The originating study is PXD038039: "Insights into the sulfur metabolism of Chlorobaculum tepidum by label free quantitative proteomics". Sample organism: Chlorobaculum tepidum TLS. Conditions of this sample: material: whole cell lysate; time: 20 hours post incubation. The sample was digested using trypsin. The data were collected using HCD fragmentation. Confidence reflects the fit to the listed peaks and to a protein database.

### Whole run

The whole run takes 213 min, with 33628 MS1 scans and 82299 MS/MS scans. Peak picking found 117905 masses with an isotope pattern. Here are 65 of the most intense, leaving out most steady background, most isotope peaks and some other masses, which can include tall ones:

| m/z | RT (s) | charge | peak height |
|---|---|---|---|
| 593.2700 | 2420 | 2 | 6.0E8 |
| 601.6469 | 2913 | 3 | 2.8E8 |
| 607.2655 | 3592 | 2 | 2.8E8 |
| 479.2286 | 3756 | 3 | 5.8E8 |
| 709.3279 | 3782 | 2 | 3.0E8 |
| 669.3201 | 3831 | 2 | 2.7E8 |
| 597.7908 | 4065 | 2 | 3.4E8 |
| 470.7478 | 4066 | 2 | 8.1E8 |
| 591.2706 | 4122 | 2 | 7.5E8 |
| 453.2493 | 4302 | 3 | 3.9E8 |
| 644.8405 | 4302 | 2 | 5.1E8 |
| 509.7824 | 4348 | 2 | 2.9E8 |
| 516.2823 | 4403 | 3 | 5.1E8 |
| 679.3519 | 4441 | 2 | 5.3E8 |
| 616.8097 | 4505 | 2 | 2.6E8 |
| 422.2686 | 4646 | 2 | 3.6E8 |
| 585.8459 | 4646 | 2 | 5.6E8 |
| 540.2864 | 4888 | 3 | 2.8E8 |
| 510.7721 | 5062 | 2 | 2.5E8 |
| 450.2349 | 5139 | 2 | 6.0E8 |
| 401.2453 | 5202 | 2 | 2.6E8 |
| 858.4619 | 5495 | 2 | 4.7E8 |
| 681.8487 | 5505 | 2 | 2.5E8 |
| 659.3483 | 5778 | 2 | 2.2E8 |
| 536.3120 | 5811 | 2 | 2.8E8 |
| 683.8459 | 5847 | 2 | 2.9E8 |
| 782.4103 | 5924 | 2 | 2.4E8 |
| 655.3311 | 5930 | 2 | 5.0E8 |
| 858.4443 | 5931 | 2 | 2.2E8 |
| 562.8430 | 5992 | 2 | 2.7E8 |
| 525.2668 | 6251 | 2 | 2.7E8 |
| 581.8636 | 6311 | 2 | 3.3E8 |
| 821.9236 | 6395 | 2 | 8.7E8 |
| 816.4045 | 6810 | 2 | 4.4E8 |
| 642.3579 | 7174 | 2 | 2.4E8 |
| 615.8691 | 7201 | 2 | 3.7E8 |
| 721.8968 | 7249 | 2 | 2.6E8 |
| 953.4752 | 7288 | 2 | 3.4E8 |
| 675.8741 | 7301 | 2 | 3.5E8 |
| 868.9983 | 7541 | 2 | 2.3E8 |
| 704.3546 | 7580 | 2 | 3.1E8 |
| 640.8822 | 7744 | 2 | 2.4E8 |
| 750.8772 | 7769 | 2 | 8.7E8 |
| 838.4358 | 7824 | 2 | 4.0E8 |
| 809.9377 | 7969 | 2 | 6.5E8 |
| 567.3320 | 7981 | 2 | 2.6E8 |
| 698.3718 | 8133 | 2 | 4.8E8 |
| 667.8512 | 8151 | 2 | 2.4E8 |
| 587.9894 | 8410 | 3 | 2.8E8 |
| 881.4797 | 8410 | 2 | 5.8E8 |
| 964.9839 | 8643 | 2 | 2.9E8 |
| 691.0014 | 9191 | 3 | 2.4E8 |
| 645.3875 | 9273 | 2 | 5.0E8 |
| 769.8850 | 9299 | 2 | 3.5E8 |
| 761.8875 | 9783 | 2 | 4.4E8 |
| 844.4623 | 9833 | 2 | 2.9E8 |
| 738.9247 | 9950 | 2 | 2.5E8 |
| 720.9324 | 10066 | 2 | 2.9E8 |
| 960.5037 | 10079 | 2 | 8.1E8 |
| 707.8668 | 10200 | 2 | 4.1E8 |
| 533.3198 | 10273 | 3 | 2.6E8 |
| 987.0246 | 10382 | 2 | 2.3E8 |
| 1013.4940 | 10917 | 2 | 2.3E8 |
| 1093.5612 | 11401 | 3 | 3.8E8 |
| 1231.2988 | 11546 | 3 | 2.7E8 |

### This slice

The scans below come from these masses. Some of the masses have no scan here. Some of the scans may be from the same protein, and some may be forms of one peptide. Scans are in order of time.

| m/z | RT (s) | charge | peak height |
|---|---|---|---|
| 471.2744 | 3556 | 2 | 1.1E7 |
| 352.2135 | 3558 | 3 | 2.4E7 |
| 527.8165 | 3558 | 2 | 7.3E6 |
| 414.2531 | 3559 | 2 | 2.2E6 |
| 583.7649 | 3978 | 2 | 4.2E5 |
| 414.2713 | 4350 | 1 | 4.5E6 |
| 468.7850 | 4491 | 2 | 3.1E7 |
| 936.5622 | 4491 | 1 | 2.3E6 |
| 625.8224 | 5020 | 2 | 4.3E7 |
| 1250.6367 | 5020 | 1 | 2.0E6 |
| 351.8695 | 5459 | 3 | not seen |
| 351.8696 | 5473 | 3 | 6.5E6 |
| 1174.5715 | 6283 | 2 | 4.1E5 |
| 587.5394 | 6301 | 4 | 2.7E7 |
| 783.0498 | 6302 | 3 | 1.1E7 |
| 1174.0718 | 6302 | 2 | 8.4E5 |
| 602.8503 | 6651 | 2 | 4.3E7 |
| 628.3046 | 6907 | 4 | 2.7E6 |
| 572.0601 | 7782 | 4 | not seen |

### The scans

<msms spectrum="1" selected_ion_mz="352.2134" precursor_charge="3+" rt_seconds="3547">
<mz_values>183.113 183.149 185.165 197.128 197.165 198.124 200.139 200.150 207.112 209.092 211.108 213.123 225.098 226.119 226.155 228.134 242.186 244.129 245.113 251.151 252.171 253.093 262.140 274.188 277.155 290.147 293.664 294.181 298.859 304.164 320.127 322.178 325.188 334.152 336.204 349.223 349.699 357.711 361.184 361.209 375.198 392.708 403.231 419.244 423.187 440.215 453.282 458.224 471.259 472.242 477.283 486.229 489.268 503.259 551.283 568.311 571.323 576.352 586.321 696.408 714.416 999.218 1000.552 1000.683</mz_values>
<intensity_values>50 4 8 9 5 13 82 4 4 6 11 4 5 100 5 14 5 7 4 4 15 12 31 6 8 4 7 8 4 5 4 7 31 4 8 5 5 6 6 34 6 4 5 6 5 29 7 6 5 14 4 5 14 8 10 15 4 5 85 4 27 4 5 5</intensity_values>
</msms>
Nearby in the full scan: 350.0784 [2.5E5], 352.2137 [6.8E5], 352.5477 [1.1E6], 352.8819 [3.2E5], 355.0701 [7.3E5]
Identified fragments: 262.140 = y2; 361.209 = y3; 489.268 = y4; 586.321 = y5; 293.664 = y5 2+; 714.416 = y6; 357.711 = y6 2+; 228.134 = b2; 244.129 = y2-H2O; 245.113 = y2-NH3; 471.259 = y4-H2O; 472.242 = y4-NH3; 568.311 = y5-H2O; 696.408 = y6-H2O; 211.108 = b2-NH3; 226.155 = b4-H2O 2+; 200.139 = a2; 198.124 = int. PQ-CO; 226.119 = int. PQ; 242.186 = int. IK; 325.188 = int. PQV; 440.215 = int. PQVD; 453.282 = int. NIKP
Top candidate: INIKPQVDK, probability 0.99
Protein: Adenosylhomocysteinase (ahcY, Q8KEG8)

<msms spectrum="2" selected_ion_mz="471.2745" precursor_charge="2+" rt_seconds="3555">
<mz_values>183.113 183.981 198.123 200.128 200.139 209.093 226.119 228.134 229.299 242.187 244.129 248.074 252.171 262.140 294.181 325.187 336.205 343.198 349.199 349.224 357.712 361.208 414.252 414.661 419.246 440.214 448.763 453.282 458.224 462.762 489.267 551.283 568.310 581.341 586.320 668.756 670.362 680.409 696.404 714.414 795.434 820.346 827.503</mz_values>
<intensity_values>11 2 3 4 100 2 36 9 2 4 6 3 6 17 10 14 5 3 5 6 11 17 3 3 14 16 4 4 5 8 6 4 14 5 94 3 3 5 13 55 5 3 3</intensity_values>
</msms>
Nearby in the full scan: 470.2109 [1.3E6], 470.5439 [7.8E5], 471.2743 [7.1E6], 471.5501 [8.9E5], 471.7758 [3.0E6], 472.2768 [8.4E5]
Against scan 1, this peptide measures about 113.08 Da lighter. The two peak together, so the shorter may have broken off the longer in the ion source. Recurring here: scan 1's y2, y3, y4, y5, y6 and y6 2+.
Identified fragments: 262.140 = y2; 361.208 = y3; 489.267 = y4; 586.320 = y5; 714.414 = y6; 357.712 = y6 2+; 827.503 = y7; 414.252 = y7 2+; 228.134 = b2; 453.282 = b4; 581.341 = b5; 680.409 = b6; 795.434 = b7; 244.129 = y2-H2O; 343.198 = y3-H2O; 568.310 = y5-H2O; 696.404 = y6-H2O; 349.199 = y6-NH3 2+; 200.139 = a2; 462.762 = precursor-NH3 2+; 198.123 = int. PQ-CO; 226.119 = int. PQ; 242.187 = int. IK; 325.187 = int. PQV; 440.214 = int. PQVD
Top candidate: NIKPQVDK, probability 0.99
Protein: Adenosylhomocysteinase (ahcY, Q8KEG8)

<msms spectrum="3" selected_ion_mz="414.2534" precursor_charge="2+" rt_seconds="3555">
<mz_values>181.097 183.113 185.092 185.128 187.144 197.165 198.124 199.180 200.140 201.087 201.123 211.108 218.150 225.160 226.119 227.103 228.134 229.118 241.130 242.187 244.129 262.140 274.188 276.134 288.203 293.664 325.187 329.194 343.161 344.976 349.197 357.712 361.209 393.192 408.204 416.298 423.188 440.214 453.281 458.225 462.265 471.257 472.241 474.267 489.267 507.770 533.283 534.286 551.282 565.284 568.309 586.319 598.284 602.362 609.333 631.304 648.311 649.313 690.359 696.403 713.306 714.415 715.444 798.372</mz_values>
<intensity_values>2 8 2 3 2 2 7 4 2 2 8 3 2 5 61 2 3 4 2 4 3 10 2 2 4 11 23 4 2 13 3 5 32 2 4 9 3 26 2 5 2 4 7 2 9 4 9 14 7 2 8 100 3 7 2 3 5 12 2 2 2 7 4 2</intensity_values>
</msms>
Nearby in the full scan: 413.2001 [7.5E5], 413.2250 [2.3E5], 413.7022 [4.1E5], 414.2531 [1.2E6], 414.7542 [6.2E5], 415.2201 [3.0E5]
Compared with scan 2, the neutral mass is about 114.04 Da lighter. The peaks in common include that scan's y2, y3, y4, y5, y6 and y6 2+.
Identified fragments: 262.140 = y2; 361.209 = y3; 489.267 = y4; 586.319 = y5; 293.664 = y5 2+; 714.415 = y6; 357.712 = y6 2+; 242.187 = b2; 244.129 = y2-H2O; 471.257 = y4-H2O; 472.241 = y4-NH3; 568.309 = y5-H2O; 696.403 = y6-H2O; 349.197 = y6-NH3 2+; 225.160 = b2-NH3; 198.124 = int. PQ-CO; 200.140 = int. QV-CO; 226.119 = int. PQ; 228.134 = int. QV; 325.187 = int. PQV; 343.161 = int. QVD; 440.214 = int. PQVD; 453.281 = int. KPQV
Top candidate: IKPQVDK, probability 0.99
Protein: Adenosylhomocysteinase (ahcY, Q8KEG8)

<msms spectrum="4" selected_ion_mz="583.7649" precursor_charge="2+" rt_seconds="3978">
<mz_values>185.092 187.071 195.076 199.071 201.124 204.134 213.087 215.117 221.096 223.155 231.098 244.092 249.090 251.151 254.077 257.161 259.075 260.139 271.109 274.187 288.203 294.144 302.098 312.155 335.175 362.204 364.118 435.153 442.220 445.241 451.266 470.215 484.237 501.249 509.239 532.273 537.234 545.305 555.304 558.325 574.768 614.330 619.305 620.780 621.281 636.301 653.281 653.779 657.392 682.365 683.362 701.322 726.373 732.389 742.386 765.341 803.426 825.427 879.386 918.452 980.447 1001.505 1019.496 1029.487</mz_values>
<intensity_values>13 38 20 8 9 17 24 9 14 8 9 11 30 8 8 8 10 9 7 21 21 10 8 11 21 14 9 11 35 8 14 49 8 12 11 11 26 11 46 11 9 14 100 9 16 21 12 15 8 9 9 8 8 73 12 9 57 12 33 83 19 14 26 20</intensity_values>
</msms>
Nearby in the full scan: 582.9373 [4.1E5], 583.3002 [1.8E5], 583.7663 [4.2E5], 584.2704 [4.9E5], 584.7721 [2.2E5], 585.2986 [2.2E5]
Identified fragments: 204.134 = y2; 335.175 = y3; 537.234 = y5; 636.301 = y6; 765.341 = y7; 879.386 = y8; 260.139 = a2
Top candidate: WTNEVSDMGK, probability 0.90
Protein: CDP-diacylglycerol--glycerol-3-phosphate 3-phosphatidyltransferase (CT1663, Q8KBW9)
Likely interfering peptide: M(+15.99)TDALSEEVR/2 at m/z 583.77, with 249.090 = b2; 274.187 = y2; 364.118 = b3; 435.153 = b4; 532.273 = y4; 619.305 = y5; 732.389 = y6; 803.426 = y7; 918.452 = y8; 1019.496 = y9

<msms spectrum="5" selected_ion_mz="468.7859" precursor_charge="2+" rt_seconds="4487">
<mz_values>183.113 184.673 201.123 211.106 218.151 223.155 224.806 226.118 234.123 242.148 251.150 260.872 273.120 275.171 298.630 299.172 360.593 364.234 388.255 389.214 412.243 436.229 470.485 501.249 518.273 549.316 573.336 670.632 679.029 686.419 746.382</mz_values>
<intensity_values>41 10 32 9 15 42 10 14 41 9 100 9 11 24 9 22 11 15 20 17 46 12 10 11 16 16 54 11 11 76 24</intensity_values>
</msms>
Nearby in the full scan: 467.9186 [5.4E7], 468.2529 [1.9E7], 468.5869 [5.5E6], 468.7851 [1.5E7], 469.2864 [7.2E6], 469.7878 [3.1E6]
Identified fragments: 218.151 = y2; 275.171 = y3; 388.255 = y4; 573.336 = y6; 686.419 = y7; 412.243 = y8 2+; 251.150 = b2; 364.234 = b3; 549.316 = b5; 201.123 = y2-NH3; 223.155 = a2; 242.148 = int. QI; 299.172 = int. LGQ; 436.229 = int. HLGQ
Top candidate: LHLGQIGAK, probability 0.99
Protein: Adenosylhomocysteinase (ahcY, Q8KEG8)

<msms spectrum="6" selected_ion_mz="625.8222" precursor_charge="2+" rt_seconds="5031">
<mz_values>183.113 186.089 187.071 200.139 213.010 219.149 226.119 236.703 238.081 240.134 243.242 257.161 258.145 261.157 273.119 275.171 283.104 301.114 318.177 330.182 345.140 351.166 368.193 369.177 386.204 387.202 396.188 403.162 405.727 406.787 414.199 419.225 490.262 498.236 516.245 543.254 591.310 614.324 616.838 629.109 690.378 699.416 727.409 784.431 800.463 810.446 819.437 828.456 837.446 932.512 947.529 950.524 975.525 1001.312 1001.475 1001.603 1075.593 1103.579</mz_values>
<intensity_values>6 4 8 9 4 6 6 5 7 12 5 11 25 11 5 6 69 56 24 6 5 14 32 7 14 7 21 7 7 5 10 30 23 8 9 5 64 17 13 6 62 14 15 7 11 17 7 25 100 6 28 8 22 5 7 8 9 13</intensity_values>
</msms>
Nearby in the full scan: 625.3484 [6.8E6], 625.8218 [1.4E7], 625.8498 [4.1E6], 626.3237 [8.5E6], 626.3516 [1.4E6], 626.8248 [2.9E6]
Identified fragments: 261.157 = y2; 318.177 = y3; 419.225 = y4; 490.262 = y5; 591.310 = y6; 690.378 = y7; 837.446 = y8; 950.524 = y9; 187.071 = b2; 301.114 = b3; 414.199 = b4; 819.437 = y8-H2O; 932.512 = y9-H2O; 1103.579 = y11-H2O; 283.104 = b3-H2O; 396.188 = b4-H2O; 543.254 = b5-H2O; 273.119 = a3; 386.204 = a4
Top candidate: EGNIFVTATGNK, probability 0.99
Protein: Adenosylhomocysteinase (ahcY, Q8KEG8)
Likely interfering peptide: RLETNLTFQK/2 at m/z 625.35, with 275.171 = y2; 614.324 = b5; 727.409 = b6; 828.456 = b7; 975.525 = b8

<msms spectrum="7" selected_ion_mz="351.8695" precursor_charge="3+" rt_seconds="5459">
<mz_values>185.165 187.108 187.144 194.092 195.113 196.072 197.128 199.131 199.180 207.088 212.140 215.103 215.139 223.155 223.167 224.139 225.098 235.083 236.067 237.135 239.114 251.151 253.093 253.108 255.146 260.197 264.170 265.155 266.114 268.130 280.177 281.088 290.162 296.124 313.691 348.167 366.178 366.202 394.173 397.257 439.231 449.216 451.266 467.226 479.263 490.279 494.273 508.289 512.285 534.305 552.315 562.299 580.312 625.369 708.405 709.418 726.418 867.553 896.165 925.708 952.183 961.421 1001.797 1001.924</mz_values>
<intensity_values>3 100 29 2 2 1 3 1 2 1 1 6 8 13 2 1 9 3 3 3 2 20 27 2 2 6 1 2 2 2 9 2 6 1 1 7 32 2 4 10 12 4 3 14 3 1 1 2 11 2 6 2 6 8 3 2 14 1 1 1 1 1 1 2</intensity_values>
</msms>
Identified fragments: 260.197 = y2; 397.257 = y3; 199.131 = y3 2+; 512.285 = y4; 625.369 = y5; 726.418 = y6; 215.103 = b2; 494.273 = y4-H2O; 708.405 = y6-H2O; 187.108 = a2; 366.178 = int. LDH; 467.226 = int. TLDH; 479.263 = int. LDHI
Top candidate: DVITLDHIK, probability 0.99
Protein: Adenosylhomocysteinase (ahcY, Q8KEG8)

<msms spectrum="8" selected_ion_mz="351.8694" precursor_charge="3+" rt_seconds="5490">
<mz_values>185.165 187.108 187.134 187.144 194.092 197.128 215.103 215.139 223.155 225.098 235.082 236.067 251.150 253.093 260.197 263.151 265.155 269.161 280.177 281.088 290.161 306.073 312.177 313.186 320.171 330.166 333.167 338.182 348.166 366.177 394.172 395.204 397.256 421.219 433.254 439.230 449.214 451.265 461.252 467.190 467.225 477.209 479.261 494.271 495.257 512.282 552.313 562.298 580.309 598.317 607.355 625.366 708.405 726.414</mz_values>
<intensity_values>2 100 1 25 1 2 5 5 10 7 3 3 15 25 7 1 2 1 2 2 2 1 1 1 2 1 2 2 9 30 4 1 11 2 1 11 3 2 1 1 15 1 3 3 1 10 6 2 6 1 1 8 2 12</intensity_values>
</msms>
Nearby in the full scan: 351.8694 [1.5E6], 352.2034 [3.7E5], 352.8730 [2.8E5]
Same precursor as scan 7. The peaks in common include that scan's b2, y2, y3, y4, y5 and y6.
Identified fragments: 260.197 = y2; 397.256 = y3; 512.282 = y4; 625.366 = y5; 313.186 = y5 2+; 726.414 = y6; 215.103 = b2; 494.271 = y4-H2O; 495.257 = y4-NH3; 607.355 = y5-H2O; 708.405 = y6-H2O; 187.108 = a2; 187.144 = int. IT-CO; 197.128 = int. IT-H2O; 215.139 = int. IT; 223.155 = int. HI-CO; 225.098 = int. DH-CO; 251.150 = int. HI; 253.093 = int. DH; 330.166 = int. TLD; 366.177 = int. LDH; 467.225 = int. TLDH; 479.261 = int. LDHI
Top candidate: DVITLDHIK, probability 0.99
Protein: Adenosylhomocysteinase (ahcY, Q8KEG8)

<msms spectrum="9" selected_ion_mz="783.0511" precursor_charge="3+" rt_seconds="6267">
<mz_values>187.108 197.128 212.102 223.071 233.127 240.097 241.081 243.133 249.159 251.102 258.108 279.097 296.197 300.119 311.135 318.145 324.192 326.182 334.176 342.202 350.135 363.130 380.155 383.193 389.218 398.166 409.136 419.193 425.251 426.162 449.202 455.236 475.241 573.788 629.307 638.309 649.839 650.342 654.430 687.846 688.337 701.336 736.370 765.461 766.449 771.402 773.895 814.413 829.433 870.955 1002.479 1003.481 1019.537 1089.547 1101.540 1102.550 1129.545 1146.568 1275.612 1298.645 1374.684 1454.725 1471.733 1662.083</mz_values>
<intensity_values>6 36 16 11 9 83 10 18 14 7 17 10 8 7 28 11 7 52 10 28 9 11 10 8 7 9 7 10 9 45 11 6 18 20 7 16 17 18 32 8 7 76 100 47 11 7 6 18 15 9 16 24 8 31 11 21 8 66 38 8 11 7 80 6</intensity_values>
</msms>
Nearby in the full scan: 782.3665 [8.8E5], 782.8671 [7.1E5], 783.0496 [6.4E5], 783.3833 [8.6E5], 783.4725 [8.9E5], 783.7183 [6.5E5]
Identified fragments: 475.241 = y3; 701.336 = y5; 829.433 = y6; 1089.547 = y8; 1146.568 = y9; 573.788 = y9 2+; 1275.612 = y10; 638.309 = y10 2+; 1374.684 = y11; 687.846 = y11 2+; 1471.733 = y12; 736.370 = y12 2+; 814.413 = y14 2+; 870.955 = y15 2+; 258.108 = b2; 1129.545 = y9-NH3; 629.307 = y10-H2O 2+; 240.097 = b2-H2O; 241.081 = b2-NH3; 311.135 = b3-H2O; 426.162 = b4-H2O; 197.128 = int. VP; 251.102 = int. DY-CO; 279.097 = int. DY; 296.197 = int. VPV; 318.145 = int. GPY; 334.176 = int. YIG; 350.135 = int. ADY; 383.193 = int. PVEG; 389.218 = int. PYK; 449.202 = int. DYIG
Top candidate: EQADYIGVPVEGPYKPEHYR, probability 0.99
Protein: Adenosylhomocysteinase (ahcY, Q8KEG8)

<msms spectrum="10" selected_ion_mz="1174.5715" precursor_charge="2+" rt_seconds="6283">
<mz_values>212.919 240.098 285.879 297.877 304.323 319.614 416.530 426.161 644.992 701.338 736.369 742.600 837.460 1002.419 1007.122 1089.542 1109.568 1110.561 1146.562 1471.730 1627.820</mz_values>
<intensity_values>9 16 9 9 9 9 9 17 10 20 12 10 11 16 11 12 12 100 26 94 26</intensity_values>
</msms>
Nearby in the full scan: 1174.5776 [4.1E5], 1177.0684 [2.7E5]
Identified fragments: 701.338 = y5; 1089.542 = y8; 1146.562 = y9; 1471.730 = y12; 736.369 = y12 2+; 1627.820 = y14; 1109.568 = y19 2+; 240.098 = b2-H2O; 426.161 = b4-H2O
Top candidate: EQADYIGVPVEGPYKPEHYR at M+1, probability 0.90
Protein: Adenosylhomocysteinase (ahcY, Q8KEG8)

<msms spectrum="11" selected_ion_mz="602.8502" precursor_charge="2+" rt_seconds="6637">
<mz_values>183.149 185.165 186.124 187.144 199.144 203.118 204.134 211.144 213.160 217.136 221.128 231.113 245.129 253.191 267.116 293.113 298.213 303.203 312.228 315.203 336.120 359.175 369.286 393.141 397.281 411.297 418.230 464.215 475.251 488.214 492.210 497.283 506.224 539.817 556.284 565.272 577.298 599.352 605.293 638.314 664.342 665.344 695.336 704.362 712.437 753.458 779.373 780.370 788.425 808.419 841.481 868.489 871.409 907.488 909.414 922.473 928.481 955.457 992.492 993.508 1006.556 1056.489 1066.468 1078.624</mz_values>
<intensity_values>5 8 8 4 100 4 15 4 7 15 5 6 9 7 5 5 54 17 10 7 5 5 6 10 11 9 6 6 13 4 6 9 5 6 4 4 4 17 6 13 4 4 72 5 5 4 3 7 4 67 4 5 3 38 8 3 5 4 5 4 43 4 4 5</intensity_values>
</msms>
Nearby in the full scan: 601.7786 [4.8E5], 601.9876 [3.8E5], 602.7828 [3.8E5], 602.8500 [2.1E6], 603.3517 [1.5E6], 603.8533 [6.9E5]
Identified fragments: 204.134 = y2; 303.203 = y3; 418.230 = y4; 475.251 = y5; 638.314 = y6; 695.336 = y7; 808.419 = y8; 907.488 = y9; 1006.556 = y10; 199.144 = b2; 298.213 = b3; 397.281 = b4; 186.124 = y2-H2O; 712.437 = b7-H2O; 369.286 = a4; 185.165 = int. VL-CO; 213.160 = int. VL; 312.228 = int. VVL; 336.120 = int. YGD; 393.141 = int. GYGD; 411.297 = int. VVVL
Top candidate: VVVVLGYGDVGK, probability 0.99
Protein: Adenosylhomocysteinase (ahcY, Q8KEG8)
Likely interfering peptide: MLNVVGDPIDGKGPVPAK/3 at m/z 603.00, with 315.203 = y3; 359.175 = b3; 753.458 = y8; 868.489 = y9; 1078.624 = y11

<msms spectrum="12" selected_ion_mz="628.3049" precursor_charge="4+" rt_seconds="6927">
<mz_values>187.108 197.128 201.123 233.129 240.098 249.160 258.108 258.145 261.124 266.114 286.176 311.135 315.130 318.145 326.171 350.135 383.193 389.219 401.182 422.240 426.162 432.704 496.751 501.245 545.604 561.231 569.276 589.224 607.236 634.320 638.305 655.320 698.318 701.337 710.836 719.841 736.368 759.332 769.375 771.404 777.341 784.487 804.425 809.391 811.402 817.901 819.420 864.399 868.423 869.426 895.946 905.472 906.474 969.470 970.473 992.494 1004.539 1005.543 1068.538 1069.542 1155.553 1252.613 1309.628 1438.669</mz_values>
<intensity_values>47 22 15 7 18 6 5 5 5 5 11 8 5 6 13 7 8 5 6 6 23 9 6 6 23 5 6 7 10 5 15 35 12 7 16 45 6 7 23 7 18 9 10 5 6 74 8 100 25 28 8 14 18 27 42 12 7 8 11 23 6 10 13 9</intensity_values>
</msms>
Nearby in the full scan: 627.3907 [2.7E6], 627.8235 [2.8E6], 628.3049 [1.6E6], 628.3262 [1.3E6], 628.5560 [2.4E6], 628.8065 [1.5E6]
Against scan 9, this peptide measures about 163.06 Da heavier. The peaks in common include that scan's b2. Moved by the same mass: scan 9's y3 to 638.305 (y4 here), y5 to 864.399 (y6 here), y6 to 992.494 (y7 here), y8 to 1252.613 (y9 here), y9 to 1309.628 (y10 here).
Identified fragments: 501.245 = y3; 638.305 = y4; 864.399 = y6; 432.704 = y6 2+; 992.494 = y7; 496.751 = y7 2+; 1155.553 = y8; 1252.613 = y9; 1309.628 = y10; 655.320 = y10 2+; 1438.669 = y11; 719.841 = y11 2+; 769.375 = y12 2+; 817.901 = y13 2+; 545.604 = y13 3+; 895.946 = y15 2+; 258.108 = b2; 607.236 = b5; 777.341 = b7; 569.276 = y8-H2O 2+; 710.836 = y11-H2O 2+; 809.391 = y13-NH3 2+; 240.098 = b2-H2O; 311.135 = b3-H2O; 426.162 = b4-H2O; 589.224 = b5-H2O; 759.332 = b7-H2O; 197.128 = int. VP; 233.129 = int. PY-CO; 261.124 = int. PY; 315.130 = int. QAD; 318.145 = int. GPY; 326.171 = int. PVE; 350.135 = int. ADY; 383.193 = int. PVEG; 389.219 = int. PYK
Top candidate: EQADYIGVPVEGPYKPEHYRY, probability 0.99
Protein: Adenosylhomocysteinase (ahcY, Q8KEG8)

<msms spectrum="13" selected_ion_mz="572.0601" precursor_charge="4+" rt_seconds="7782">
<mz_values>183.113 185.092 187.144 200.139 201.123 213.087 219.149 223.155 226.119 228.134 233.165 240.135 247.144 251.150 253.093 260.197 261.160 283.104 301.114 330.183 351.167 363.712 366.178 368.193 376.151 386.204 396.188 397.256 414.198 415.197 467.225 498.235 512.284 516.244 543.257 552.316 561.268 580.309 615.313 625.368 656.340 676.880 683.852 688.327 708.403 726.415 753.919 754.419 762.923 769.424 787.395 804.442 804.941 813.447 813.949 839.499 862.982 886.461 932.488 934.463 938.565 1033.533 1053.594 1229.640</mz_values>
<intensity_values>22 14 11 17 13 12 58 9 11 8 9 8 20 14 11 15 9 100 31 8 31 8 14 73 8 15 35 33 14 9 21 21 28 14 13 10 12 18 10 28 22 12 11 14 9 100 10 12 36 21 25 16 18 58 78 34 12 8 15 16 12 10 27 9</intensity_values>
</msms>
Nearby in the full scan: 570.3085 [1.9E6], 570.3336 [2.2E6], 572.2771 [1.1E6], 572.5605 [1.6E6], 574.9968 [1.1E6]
Against scan 7, this peptide measures about 1231.62 Da heavier. Shared peaks include scan 7's y2, y3, y4, y5 and y6.
Identified fragments: 260.197 = y2; 397.256 = y3; 512.284 = y4; 625.368 = y5; 726.415 = y6; 363.712 = y6 2+; 839.499 = y7; 938.565 = y8; 1053.594 = y9; 676.880 = y12 2+; 762.923 = y14 2+; 813.447 = y15 2+; 862.982 = y16 2+; 301.114 = b3; 414.198 = b4; 561.268 = b5; 708.403 = y6-H2O; 753.919 = y14-H2O 2+; 804.442 = y15-H2O 2+; 804.941 = y15-NH3 2+; 283.104 = b3-H2O; 396.188 = b4-H2O; 543.257 = b5-H2O; 386.204 = a4; 183.113 = int. VT-H2O; 200.139 = int. NI-CO; 201.123 = int. VT; 219.149 = int. FV-CO; 223.155 = int. HI-CO; 228.134 = int. NI; 233.165 = int. IF-CO; 247.144 = int. FV; 251.150 = int. HI; 253.093 = int. DH; 261.160 = int. IF; 366.178 = int. LDH; 415.197 = int. GNKD; 467.225 = int. TLDH; 754.419 = y14-H2O 2+ M+1; 813.949 = y15 2+ M+1
Top candidate: EGNIFVTATGNKDVITLDHIK, probability 0.99
Protein: Adenosylhomocysteinase (ahcY, Q8KEG8)
Likely interfering peptide: DPYLSFQFK/2 at m/z 572.79, with 213.087 = b2; 376.151 = b3; 656.340 = y5; 769.424 = y6; 932.488 = y7

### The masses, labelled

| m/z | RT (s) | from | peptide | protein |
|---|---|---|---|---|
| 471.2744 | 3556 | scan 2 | NIKPQVDK | ahcY |
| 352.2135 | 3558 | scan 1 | INIKPQVDK | ahcY |
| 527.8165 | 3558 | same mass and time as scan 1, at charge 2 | INIKPQVDK | ahcY |
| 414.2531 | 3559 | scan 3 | IKPQVDK | ahcY |
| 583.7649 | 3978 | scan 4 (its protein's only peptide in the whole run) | WTNEVSDMGK | CDP-diacylglycerol--glycerol-3-phosphate 3-phosphatidyltransferase (Q8KBW9) (rests on one peptide) |
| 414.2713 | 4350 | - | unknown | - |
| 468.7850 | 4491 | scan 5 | LHLGQIGAK | ahcY |
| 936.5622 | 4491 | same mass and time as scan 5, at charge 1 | LHLGQIGAK | ahcY |
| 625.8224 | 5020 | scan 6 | EGNIFVTATGNK | ahcY |
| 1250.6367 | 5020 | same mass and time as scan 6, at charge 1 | EGNIFVTATGNK | ahcY |
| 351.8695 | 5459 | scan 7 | DVITLDHIK | ahcY |
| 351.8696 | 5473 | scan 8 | DVITLDHIK | ahcY |
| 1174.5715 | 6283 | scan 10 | EQADYIGVPVEGPYKPEHYR at M+1 | ahcY |
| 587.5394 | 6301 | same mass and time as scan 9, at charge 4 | EQADYIGVPVEGPYKPEHYR | ahcY |
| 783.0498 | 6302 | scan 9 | EQADYIGVPVEGPYKPEHYR | ahcY |
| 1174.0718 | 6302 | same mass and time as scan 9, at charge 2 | EQADYIGVPVEGPYKPEHYR | ahcY |
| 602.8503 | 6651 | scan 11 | VVVVLGYGDVGK | ahcY |
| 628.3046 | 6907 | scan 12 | EQADYIGVPVEGPYKPEHYRY | ahcY |
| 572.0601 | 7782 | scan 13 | EGNIFVTATGNKDVITLDHIK | ahcY |

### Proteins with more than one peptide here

- Scans 1, 2, 3, 5, 6, 7, 8, 9, 10, 11, 12 and 13: 10 peptides of Adenosylhomocysteinase (ahcY, Q8KEG8). These scans cover residues 255-266, 308-328, 360-368, 436-444 and 451-471 of its 471 residues.